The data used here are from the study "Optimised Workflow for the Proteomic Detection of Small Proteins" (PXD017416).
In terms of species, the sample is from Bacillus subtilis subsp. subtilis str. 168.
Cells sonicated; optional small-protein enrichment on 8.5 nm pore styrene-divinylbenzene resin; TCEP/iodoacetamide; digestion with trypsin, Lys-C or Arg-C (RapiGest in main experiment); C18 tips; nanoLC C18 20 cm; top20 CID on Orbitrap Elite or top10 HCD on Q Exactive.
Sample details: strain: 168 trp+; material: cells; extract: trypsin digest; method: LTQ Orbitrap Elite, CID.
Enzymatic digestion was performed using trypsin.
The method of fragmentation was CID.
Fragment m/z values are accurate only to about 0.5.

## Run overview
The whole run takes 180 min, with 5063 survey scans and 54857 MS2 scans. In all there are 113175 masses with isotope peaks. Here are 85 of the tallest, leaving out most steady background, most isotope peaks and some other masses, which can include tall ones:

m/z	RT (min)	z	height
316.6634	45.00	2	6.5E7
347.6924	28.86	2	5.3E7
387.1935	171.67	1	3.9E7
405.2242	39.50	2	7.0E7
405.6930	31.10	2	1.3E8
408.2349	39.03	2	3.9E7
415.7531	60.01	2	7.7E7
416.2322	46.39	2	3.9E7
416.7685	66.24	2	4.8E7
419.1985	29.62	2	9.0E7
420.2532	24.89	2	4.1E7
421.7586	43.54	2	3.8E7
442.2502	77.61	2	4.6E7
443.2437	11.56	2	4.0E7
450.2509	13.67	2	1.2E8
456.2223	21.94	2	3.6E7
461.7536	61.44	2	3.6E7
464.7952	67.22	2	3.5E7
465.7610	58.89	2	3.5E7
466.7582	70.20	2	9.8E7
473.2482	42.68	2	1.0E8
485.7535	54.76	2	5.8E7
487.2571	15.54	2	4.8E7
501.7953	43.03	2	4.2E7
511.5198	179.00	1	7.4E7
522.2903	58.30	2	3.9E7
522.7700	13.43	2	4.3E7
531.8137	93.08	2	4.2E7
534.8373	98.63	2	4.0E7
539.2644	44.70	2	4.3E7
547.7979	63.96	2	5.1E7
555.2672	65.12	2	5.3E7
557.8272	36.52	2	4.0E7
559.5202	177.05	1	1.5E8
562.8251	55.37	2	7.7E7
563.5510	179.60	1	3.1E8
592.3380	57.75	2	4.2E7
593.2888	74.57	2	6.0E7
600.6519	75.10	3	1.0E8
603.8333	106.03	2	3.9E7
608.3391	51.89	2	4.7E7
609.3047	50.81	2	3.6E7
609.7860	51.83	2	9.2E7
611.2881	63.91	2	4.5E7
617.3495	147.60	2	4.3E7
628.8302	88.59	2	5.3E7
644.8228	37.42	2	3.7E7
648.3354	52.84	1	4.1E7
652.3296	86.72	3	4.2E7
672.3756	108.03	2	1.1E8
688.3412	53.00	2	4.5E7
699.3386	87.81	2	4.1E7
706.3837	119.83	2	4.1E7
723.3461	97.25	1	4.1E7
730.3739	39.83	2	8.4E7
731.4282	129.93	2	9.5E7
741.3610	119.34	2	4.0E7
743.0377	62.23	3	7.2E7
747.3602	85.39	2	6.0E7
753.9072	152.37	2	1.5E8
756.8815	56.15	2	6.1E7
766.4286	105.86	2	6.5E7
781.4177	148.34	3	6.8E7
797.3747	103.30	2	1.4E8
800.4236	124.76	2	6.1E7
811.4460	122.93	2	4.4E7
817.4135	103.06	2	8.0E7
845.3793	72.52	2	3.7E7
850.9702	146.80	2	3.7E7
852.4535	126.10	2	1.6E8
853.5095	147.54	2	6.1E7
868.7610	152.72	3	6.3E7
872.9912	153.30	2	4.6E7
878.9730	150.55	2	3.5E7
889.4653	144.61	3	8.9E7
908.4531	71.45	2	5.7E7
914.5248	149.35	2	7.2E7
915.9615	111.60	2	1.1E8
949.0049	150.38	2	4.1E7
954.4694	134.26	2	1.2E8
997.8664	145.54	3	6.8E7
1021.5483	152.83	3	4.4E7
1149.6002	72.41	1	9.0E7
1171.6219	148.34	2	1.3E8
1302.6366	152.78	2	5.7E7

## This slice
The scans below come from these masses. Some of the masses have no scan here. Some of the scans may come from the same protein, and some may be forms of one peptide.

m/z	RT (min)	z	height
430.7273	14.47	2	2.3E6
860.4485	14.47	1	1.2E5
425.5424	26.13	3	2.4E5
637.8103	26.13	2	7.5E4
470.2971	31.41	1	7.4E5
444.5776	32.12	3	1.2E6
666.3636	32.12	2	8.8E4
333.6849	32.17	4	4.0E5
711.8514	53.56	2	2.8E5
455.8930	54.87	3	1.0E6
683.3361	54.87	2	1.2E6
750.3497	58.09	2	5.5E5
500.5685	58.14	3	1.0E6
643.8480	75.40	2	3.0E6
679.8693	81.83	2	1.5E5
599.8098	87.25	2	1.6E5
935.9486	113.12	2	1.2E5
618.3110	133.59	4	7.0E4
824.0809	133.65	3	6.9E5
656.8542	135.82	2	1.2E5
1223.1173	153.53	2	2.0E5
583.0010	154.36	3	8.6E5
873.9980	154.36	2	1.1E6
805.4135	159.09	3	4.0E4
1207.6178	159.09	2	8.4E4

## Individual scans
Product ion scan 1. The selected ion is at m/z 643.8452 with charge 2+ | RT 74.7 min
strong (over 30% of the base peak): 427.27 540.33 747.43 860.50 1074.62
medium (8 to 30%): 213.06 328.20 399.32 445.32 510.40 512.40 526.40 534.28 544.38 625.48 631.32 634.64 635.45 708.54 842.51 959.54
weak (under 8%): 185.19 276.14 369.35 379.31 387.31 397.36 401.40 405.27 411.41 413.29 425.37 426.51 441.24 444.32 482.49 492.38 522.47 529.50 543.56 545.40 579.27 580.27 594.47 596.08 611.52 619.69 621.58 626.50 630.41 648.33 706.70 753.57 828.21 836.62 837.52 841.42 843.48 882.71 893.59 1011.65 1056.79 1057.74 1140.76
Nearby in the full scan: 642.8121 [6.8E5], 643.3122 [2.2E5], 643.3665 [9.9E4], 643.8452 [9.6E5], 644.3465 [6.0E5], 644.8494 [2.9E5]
Possible identities: {"VLDVIVNEEEK": "high, 99%"}
Peaks accounted for: 276.14: y2; 405.27: y3; 534.28: y4; 648.33: y5; 747.43: y6; 860.50: y7; 959.54: y8; 1074.62: y9; 594.47: y10++; 213.06: b2; 328.20: b3; 427.27: b4; 540.33: b5; 753.57: b7; 1011.65: b9; 1140.76: b10; 387.31: y3-H2O; 631.32: y5-NH3; 842.51: y7-H2O; 522.47: b5-H2O; 621.58: b6-H2O; 185.19: a2; 399.32: a4; 512.40: a5; 634.64: precursor-H2O++

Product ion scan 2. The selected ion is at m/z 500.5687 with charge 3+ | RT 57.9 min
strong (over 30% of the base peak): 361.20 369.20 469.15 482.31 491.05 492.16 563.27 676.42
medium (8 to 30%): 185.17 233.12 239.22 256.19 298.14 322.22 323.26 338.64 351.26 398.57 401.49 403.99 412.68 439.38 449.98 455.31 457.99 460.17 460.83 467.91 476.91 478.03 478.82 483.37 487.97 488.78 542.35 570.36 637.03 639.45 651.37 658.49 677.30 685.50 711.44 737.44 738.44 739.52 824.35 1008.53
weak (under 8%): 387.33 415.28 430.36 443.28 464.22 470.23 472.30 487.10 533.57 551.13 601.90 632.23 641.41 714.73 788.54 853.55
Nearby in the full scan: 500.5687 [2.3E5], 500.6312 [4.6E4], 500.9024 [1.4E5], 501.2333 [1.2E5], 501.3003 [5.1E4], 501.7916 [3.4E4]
Possible identities: {"EHNDTNILAMGER": "high, 99%"}
Peaks accounted for: 361.20: y3; 492.16: y4; 563.27: y5; 676.42: y6; 338.64: y6++; 824.35: b7; 412.68: b7++; 469.15: b8++; 1008.53: b9; 570.36: b10++; 443.28: y8-H2O++; 239.22: a2; 677.30: y6 13C

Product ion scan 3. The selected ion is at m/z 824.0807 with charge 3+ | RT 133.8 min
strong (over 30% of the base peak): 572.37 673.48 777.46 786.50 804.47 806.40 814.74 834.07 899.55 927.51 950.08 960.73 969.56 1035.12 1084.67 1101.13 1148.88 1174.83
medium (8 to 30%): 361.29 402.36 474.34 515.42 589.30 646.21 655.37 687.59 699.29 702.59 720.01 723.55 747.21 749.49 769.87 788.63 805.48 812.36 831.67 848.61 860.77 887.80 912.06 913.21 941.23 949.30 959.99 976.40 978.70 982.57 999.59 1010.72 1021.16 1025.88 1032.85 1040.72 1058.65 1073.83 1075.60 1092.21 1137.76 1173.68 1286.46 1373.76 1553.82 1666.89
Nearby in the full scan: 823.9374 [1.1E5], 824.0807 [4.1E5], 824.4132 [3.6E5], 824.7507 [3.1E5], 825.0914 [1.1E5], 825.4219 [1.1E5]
Possible identities: {"GVIYSEFIDREEDIMTGIVQR": "high, 99%"}
Peaks accounted for: 402.36: y3; 515.42: y4; 572.37: y5; 673.48: y6; 804.47: y7; 646.21: y11++; 976.40: y16++; 1101.13: y18++; 720.01: b12++; 1553.82: b13; 777.46: b13++; 1666.89: b14; 834.07: b14++; 899.55: b15++; 950.08: b16++; 978.70: b17++; 1035.12: b18++; 1084.67: b19++; 1148.88: b20++; 1010.72: y17-H2O++; 1092.21: y18-H2O++; 941.23: b16-H2O++; 969.56: b17-H2O++; 1075.60: b19-H2O++; 655.37: b11++ or y6-H2O; 805.48: y7 13C

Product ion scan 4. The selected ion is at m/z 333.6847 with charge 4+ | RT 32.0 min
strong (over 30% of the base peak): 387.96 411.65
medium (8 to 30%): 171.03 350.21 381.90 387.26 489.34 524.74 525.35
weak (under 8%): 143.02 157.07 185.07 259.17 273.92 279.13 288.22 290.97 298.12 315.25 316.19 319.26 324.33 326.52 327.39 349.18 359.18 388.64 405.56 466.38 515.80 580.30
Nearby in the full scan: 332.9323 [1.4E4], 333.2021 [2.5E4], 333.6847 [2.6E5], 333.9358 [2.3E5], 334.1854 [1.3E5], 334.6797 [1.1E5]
Possible identities: {"VAIASDHGGVHIR": "high, 99%"}
Peaks accounted for: 489.34: y9++; 524.74: y10++; 350.21: y10+++; 411.65: y12+++; 171.03: b2; 157.07: y1-H2O; 143.02: a2; 387.96: y11+++ or y7++

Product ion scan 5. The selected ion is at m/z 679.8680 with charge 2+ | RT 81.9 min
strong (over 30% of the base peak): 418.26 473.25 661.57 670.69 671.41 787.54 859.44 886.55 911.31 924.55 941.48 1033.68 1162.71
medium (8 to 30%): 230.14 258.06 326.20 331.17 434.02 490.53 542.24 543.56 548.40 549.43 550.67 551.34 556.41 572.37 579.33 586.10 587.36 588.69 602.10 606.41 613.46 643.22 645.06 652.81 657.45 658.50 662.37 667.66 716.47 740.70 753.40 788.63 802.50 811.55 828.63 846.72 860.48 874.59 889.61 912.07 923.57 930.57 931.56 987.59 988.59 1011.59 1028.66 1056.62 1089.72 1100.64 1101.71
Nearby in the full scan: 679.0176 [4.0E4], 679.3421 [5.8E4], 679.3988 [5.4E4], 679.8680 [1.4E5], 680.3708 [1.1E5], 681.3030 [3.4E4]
Possible identities: {"PVEFVANALSPSK": "high, 99%"}
Peaks accounted for: 331.17: y3; 418.26: y4; 716.47: y7; 787.54: y8; 886.55: y9; 1033.68: y10; 1162.71: y11; 326.20: b3; 473.25: b4; 572.37: b5; 828.63: b8; 941.48: b9; 1028.66: b10; 811.55: b8-NH3; 923.57: b9-H2O; 924.55: b9-NH3; 1011.59: b10-NH3; 670.69: precursor-H2O++; 788.63: y8 13C

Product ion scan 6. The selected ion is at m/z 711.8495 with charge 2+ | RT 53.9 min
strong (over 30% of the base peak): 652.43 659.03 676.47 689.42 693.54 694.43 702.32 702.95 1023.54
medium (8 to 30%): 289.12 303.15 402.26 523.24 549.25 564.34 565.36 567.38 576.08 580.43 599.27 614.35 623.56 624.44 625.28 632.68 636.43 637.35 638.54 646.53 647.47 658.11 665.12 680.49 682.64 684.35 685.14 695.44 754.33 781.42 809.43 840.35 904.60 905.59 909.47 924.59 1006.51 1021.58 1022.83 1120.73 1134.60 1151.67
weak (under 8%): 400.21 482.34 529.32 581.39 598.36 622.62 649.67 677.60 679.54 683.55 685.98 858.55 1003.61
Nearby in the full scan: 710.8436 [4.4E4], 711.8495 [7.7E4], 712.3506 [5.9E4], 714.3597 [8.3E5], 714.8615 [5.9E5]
Possible identities: {"[Carbamidomethyl]-KDVVDEVYDQR": "very low, 15%", "KD[Carbamidomethyl]VVDEVYDQR": "very low, 10%"}
Positional isomers that this scan does not fully resolve.
Peaks accounted for, taking the likeliest candidate: 303.15: y2; 680.49: y5; 809.43: y6; 924.59: y7; 1023.54: y8; 614.35: b5; 564.34: y4-NH3; 1006.51: y8-NH3; 482.34: b4-NH3; 702.95: precursor-H2O++

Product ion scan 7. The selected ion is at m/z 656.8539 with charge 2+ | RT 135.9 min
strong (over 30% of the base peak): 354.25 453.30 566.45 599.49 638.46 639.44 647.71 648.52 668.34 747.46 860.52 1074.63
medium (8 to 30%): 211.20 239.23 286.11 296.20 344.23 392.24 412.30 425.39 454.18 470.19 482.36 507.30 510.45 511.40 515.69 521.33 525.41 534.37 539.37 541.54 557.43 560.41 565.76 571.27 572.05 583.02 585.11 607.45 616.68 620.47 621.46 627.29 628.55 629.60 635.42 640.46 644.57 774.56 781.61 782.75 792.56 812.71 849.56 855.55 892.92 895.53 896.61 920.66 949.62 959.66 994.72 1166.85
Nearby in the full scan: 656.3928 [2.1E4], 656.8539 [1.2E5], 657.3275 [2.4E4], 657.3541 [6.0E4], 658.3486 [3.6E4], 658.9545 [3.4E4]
Relative to scan 1, this peptide measures about 26.02 Da heavier. Shared peaks include that scan's y4, y6, y7, y8 and y9. Moved by the same mass: that scan's b2 to 239.23, b3 to 354.25, b4 to 453.30, b5 to 566.45.
Possible identities: {"[Delta:H(2)C(2)]-VLDVIVNEEEK": "medium, 80%"}
Peaks accounted for: 534.37: y4; 747.46: y6; 860.52: y7; 959.66: y8; 1074.63: y9; 239.23: b2; 354.25: b3; 453.30: b4; 566.45: b5; 211.20: a2; 425.39: a4; 647.71: precursor-H2O++; 454.18: b4 13C

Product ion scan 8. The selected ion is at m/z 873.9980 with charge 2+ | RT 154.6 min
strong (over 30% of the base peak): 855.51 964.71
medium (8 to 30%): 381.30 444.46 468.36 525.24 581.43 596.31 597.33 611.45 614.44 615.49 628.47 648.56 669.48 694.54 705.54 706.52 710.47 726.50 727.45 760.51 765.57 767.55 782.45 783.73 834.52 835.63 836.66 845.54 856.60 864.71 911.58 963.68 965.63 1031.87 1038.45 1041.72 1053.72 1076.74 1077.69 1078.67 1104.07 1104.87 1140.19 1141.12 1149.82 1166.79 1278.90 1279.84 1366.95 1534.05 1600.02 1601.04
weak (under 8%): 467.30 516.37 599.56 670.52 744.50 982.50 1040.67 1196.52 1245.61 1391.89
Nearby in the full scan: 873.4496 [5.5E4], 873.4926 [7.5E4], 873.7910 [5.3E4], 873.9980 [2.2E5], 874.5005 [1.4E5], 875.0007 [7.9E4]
Possible identities: {"EIIIEAIEAALISAYK": "high, 99%"}
Peaks accounted for: 381.30: y3; 468.36: y4; 581.43: y5; 694.54: y6; 765.57: y7; 836.66: y8; 965.63: y9; 1078.67: y10; 1149.82: y11; 1278.90: y12; 1391.89: y13; 669.48: b6; 782.45: b7; 911.58: b8; 982.50: b9; 1053.72: b10; 1166.79: b11; 1279.84: b12; 1366.95: b13; 1600.02: y15-H2O; 964.71: b9-H2O; 670.52: b6 13C

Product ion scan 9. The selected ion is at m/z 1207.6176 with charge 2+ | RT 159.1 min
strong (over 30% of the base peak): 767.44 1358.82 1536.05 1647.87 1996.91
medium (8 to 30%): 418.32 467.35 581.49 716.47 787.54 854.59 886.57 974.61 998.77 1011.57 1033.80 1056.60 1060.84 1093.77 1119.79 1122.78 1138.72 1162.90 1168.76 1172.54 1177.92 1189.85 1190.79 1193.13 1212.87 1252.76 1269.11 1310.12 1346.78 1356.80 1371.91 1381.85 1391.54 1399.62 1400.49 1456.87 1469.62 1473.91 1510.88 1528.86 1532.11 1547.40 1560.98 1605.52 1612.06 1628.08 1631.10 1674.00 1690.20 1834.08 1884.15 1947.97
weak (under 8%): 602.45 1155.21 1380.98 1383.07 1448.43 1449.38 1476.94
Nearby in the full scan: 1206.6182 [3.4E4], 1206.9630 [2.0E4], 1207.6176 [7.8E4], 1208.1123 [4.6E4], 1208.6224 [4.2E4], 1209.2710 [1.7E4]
Compared with scan 5, this peptide measures about 1055.50 Da heavier. Shared peaks include scan 5's y4, y7, y8, y9, y10 and y11. Shifted by that mass: that scan's b3 to 1381.85 (b12 here), b4 to 1528.86 (b13 here), b5 to 1628.08 (b14 here), b8 to 1884.15 (b17 here), b9 to 1996.91 (b18 here).
Possible identities: {"[Delta:H(2)C(2)]-IDIVNWSSDPVEFVANALSPSK": "fairly high, 85%"}
Peaks accounted for: 418.32: y4; 602.45: y6; 716.47: y7; 787.54: y8; 886.57: y9; 1033.80: y10; 1162.90: y11; 1358.82: y13; 1473.91: y14; 1560.98: y15; 1647.87: y16; 1834.08: y17; 1947.97: y18; 974.61: y18++; 467.35: b4; 581.49: b5; 767.44: b6; 854.59: b7; 1056.60: b9; 1252.76: b11; 1381.85: b12; 1528.86: b13; 1628.08: b14; 1884.15: b17; 1996.91: b18; 1456.87: y14-NH3; 1510.88: b13-H2O

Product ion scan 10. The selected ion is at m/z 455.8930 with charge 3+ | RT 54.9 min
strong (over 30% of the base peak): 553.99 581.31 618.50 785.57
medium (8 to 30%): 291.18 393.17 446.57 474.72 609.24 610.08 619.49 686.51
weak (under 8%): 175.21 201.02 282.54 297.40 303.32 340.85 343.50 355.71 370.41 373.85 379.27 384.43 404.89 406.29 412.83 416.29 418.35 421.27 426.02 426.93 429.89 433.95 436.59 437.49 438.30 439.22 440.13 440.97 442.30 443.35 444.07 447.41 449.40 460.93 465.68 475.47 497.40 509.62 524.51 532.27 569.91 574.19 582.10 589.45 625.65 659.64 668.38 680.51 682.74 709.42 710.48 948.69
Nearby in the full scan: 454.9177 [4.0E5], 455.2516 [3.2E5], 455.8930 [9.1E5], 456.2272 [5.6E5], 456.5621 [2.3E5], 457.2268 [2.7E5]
Possible identities: {"KDVVDEVYDQR": "high, 99%"}
Peaks accounted for: 303.32: y2; 418.35: y3; 581.31: y4; 291.18: y4++; 340.85: y5++; 442.30: b4; 686.51: b6; 785.57: b7; 393.17: b7++; 474.72: b8++

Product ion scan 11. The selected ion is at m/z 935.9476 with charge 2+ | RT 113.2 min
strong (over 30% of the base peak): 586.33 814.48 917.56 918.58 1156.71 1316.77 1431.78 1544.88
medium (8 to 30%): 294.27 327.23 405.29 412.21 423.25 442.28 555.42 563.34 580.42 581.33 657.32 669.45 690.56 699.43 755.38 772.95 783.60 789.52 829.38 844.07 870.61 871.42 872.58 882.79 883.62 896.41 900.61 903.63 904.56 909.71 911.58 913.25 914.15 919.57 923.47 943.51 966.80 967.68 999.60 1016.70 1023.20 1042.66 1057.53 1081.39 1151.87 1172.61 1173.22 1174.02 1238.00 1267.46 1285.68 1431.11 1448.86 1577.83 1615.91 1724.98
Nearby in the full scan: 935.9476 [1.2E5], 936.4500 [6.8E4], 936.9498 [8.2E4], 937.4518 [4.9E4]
Possible identities: {"IAAALDC[Carbamidomethyl]NVEDLYEFK": "high, 99%"}
Peaks accounted for: 294.27: y2; 423.25: y3; 586.33: y4; 699.43: y5; 814.48: y6; 943.51: y7; 1042.66: y8; 1156.71: y9; 1316.77: y10; 1431.78: y11; 1544.88: y12; 772.95: y12++; 1615.91: y13; 844.07: y14++; 327.23: b4; 555.42: b6; 829.38: b8; 1057.53: b10; 1172.61: b11; 1285.68: b12; 1448.86: b13; 1577.83: b14; 1724.98: b15; 405.29: y3-H2O; 911.58: b9-NH3

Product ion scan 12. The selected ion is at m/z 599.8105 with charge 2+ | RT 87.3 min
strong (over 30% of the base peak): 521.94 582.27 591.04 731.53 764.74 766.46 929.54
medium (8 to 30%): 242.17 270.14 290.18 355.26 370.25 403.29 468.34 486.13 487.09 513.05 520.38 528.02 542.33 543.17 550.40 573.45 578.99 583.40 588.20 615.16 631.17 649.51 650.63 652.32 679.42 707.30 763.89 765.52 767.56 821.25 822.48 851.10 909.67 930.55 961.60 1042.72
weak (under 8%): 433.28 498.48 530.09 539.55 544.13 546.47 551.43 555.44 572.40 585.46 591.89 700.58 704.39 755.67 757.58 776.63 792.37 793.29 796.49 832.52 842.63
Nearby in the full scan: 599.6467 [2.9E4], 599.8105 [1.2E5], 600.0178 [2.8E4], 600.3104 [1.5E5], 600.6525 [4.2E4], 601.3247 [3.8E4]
Possible identities: {"GVIYSEFIDR": "high, 99%"}
Peaks accounted for: 290.18: y2; 403.29: y3; 550.40: y4; 679.42: y5; 766.46: y6; 929.54: y7; 1042.72: y8; 521.94: y8++; 270.14: b3; 433.28: b4; 520.38: b5; 649.51: b6; 796.49: b7; 909.67: b8; 242.17: a3; 591.04: precursor-H2O++; 551.43: y4 13C; 767.56: y6 13C; 930.55: y7 13C

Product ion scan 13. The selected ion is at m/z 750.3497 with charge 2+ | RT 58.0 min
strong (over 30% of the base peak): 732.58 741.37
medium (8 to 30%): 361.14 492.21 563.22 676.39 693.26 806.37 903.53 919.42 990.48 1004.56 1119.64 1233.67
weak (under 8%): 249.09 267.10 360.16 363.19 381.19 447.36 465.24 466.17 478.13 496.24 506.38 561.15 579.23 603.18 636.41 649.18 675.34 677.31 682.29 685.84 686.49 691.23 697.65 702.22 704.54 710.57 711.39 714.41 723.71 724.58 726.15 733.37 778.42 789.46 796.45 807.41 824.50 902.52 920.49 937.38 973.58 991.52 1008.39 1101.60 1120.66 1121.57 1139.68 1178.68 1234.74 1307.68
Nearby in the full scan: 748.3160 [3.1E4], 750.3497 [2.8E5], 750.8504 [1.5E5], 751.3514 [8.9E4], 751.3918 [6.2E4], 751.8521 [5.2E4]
Same neutral mass as scan 2, at another charge and at about the same time. Shared peaks include scan 2's b7, b9, y3, y4, y5 and y6.
Possible identities: {"EHNDTNILAMGER": "high, 99%"}
Peaks accounted for: 361.14: y3; 492.21: y4; 563.22: y5; 676.39: y6; 789.46: y7; 903.53: y8; 1004.56: y9; 1119.64: y10; 1233.67: y11; 685.84: y12++; 267.10: b2; 824.50: b7; 937.38: b8; 1008.39: b9; 1139.68: b10; 249.09: b2-H2O; 363.19: b3-H2O; 478.13: b4-H2O; 579.23: b5-H2O; 693.26: b6-H2O; 806.37: b7-H2O; 919.42: b8-H2O; 990.48: b9-H2O; 1121.57: b10-H2O; 741.37: precursor-H2O++; 677.31: y6 13C; 1120.66: y10 13C; 1234.74: y11 13C

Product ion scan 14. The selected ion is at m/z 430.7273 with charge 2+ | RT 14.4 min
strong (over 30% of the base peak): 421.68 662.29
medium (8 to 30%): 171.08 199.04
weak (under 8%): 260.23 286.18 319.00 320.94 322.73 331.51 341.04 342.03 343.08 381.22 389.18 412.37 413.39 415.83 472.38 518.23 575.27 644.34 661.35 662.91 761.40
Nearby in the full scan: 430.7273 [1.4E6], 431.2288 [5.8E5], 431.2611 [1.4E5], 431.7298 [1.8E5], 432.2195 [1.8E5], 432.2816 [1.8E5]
Possible identities: {"VVSGEVDR": "high, 99%"}
Peaks accounted for: 389.18: y3; 518.23: y4; 575.27: y5; 662.29: y6; 331.51: y6++; 199.04: b2; 286.18: b3; 171.08: a2; 421.68: precursor-H2O++

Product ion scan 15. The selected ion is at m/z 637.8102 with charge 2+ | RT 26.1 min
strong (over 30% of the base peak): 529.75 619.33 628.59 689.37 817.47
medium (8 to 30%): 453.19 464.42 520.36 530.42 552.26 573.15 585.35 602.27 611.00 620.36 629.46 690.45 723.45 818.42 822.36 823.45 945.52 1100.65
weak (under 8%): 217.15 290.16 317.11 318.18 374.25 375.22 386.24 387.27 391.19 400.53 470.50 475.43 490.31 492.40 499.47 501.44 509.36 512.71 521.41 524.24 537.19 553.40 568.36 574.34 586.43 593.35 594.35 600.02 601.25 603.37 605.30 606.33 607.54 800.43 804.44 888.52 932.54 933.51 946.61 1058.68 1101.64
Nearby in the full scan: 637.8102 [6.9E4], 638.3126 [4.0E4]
Possible identities: {"SELQQHVYDR": "high, 99%"}
Peaks accounted for: 290.16: y2; 453.19: y3; 552.26: y4; 689.37: y5; 817.47: y6; 945.52: y7; 1058.68: y8; 529.75: y8++; 217.15: b2; 723.45: b6; 822.36: b7; 1100.65: b9; 800.43: y6-NH3; 464.42: y7-H2O++; 585.35: y9-H2O++; 568.36: b5-H2O; 804.44: b7-H2O; 628.59: precursor-H2O++; 553.40: y4 13C; 690.45: y5 13C; 818.42: y6 13C; 823.45: b7 13C; 946.61: y7 13C; 1101.64: b9 13C

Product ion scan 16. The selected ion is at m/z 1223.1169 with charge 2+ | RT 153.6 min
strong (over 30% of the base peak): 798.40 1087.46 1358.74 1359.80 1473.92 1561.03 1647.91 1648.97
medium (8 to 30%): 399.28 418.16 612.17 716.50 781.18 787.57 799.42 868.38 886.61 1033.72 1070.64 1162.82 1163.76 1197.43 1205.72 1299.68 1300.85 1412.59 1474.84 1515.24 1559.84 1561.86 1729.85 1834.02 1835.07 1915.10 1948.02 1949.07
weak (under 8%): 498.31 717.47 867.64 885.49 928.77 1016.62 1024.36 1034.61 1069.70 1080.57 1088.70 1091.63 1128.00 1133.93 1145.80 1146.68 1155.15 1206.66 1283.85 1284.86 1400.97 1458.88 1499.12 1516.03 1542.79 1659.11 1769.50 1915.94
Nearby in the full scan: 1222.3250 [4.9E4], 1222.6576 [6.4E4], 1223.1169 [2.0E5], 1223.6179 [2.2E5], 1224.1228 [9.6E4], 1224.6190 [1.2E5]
Against scan 9, this peptide measures about 31.00 Da heavier. The peaks in common include scan 9's y10, y11, y13, y14, y15, y16, y17 and y18. Moved by the same mass: scan 9's b4 to 498.31, b5 to 612.17, b6 to 798.40, b7 to 885.49, b9 to 1087.46.
Possible identities: {"[Carbamidomethyl]-IDIVNWSSDPVEFVANALSPSK": "medium, 70%"}
Peaks accounted for: 418.16: y4; 716.50: y7; 787.57: y8; 886.61: y9; 1033.72: y10; 1162.82: y11; 1358.74: y13; 1473.92: y14; 1561.03: y15; 781.18: y15++; 1647.91: y16; 1834.02: y17; 1948.02: y18; 1024.36: y19++; 1080.57: y20++; 399.28: b3; 498.31: b4; 612.17: b5; 798.40: b6; 885.49: b7; 1087.46: b9; 1283.85: b11; 1412.59: b12; 1559.84: b13; 1659.11: b14; 1729.85: b15; 1915.10: b17; 1016.62: y10-NH3; 1145.80: y11-NH3; 867.64: b7-H2O; 868.38: b7-NH3; 1069.70: b9-H2O; 1070.64: b9-NH3; 799.42: b6 13C; 1034.61: y10 13C; 1146.68: y11-NH3 13C; 1163.76: y11 13C; 1284.86: b11 13C; 1359.80: y13 13C; 1474.84: y14 13C; 1561.86: y15 13C; 1648.97: y16 13C; 1835.07: y17 13C; 1915.94: b17 13C; 1949.07: y18 13C

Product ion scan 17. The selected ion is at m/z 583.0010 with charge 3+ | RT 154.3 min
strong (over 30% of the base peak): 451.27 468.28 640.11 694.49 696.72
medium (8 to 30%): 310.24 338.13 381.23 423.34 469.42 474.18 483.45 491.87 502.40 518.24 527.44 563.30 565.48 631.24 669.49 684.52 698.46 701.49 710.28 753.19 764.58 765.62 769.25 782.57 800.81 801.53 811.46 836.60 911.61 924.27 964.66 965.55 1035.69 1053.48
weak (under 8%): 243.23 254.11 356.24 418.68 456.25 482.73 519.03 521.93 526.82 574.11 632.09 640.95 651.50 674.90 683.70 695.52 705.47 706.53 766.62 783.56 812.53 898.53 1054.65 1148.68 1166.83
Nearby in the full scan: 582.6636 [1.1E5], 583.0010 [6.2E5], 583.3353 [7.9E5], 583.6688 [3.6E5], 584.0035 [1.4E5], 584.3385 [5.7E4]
The same neutral mass as scan 8, at another charge and at about the same time. Recurring here: scan 8's b8, b11, y3, y4, y6, y7, y8 and y9.
Possible identities: {"EIIIEAIEAALISAYK": "high, 99%"}
Peaks accounted for: 310.24: y2; 381.23: y3; 468.28: y4; 694.49: y6; 765.62: y7; 836.60: y8; 418.68: y8++; 965.55: y9; 483.45: y9++; 640.11: y12++; 696.72: y13++; 753.19: y14++; 243.23: b2; 356.24: b3; 669.49: b6; 782.57: b7; 911.61: b8; 456.25: b8++; 491.87: b9++; 527.44: b10++; 1166.83: b11; 563.30: y5-H2O; 651.50: b6-H2O; 764.58: b7-H2O; 1148.68: b11-H2O; 451.27: y4-NH3 or b4-H2O; 695.52: y6 13C; 766.62: y7 13C; 783.56: b7 13C

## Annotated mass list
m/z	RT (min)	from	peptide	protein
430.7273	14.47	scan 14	VVSGEVDR	ywlF
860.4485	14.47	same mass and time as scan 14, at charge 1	VVSGEVDR	ywlF
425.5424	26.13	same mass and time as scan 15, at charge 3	SELQQHVYDR	ydjH
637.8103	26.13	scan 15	SELQQHVYDR	ydjH
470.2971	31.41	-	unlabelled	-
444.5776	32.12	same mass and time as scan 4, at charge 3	VAIASDHGGVHIR	ywlF
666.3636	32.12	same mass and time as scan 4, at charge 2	VAIASDHGGVHIR	ywlF
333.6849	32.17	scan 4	VAIASDHGGVHIR	ywlF
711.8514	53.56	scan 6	[Carbamidomethyl]-KDVVDEVYDQR (only a guess)	nusA, if the peptide is right
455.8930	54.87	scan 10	KDVVDEVYDQR	nusA
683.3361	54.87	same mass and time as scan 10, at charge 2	KDVVDEVYDQR	nusA
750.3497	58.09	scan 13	EHNDTNILAMGER	ywlF
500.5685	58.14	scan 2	EHNDTNILAMGER	ywlF
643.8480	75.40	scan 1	VLDVIVNEEEK	nusA
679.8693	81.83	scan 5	PVEFVANALSPSK	nusA
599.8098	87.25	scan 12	GVIYSEFIDR	nusA
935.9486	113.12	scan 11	IAAALDC[Carbamidomethyl]NVEDLYEFK	yopS
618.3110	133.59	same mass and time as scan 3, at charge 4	GVIYSEFIDREEDIMTGIVQR	nusA
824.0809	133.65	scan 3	GVIYSEFIDREEDIMTGIVQR	nusA
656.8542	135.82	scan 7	[Delta:H(2)C(2)]-VLDVIVNEEEK (uncertain)	nusA, if the peptide is right
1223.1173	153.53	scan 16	[Carbamidomethyl]-IDIVNWSSDPVEFVANALSPSK (uncertain)	nusA, if the peptide is right
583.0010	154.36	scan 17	EIIIEAIEAALISAYK	nusA
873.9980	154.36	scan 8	EIIIEAIEAALISAYK	nusA
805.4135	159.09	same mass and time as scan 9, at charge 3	[Delta:H(2)C(2)]-IDIVNWSSDPVEFVANALSPSK	nusA
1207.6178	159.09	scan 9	[Delta:H(2)C(2)]-IDIVNWSSDPVEFVANALSPSK	nusA

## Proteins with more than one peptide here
- Scans 1, 3, 5, 8, 9, 10, 12 and 17: 7 peptides of Transcription termination/antitermination protein NusA (nusA, P32727). These scans cover residues 21-36, 62-72, 124-144 and 270-302 of its 371 residues. Scans 6, 7 and 16 may belong here too.
- Scans 2, 4, 13 and 14: 3 peptides of Putative sugar phosphate isomerase YwlF (ywlF, P39156). These scans cover residues 3-15, 54-61 and 98-110 of its 149 residues.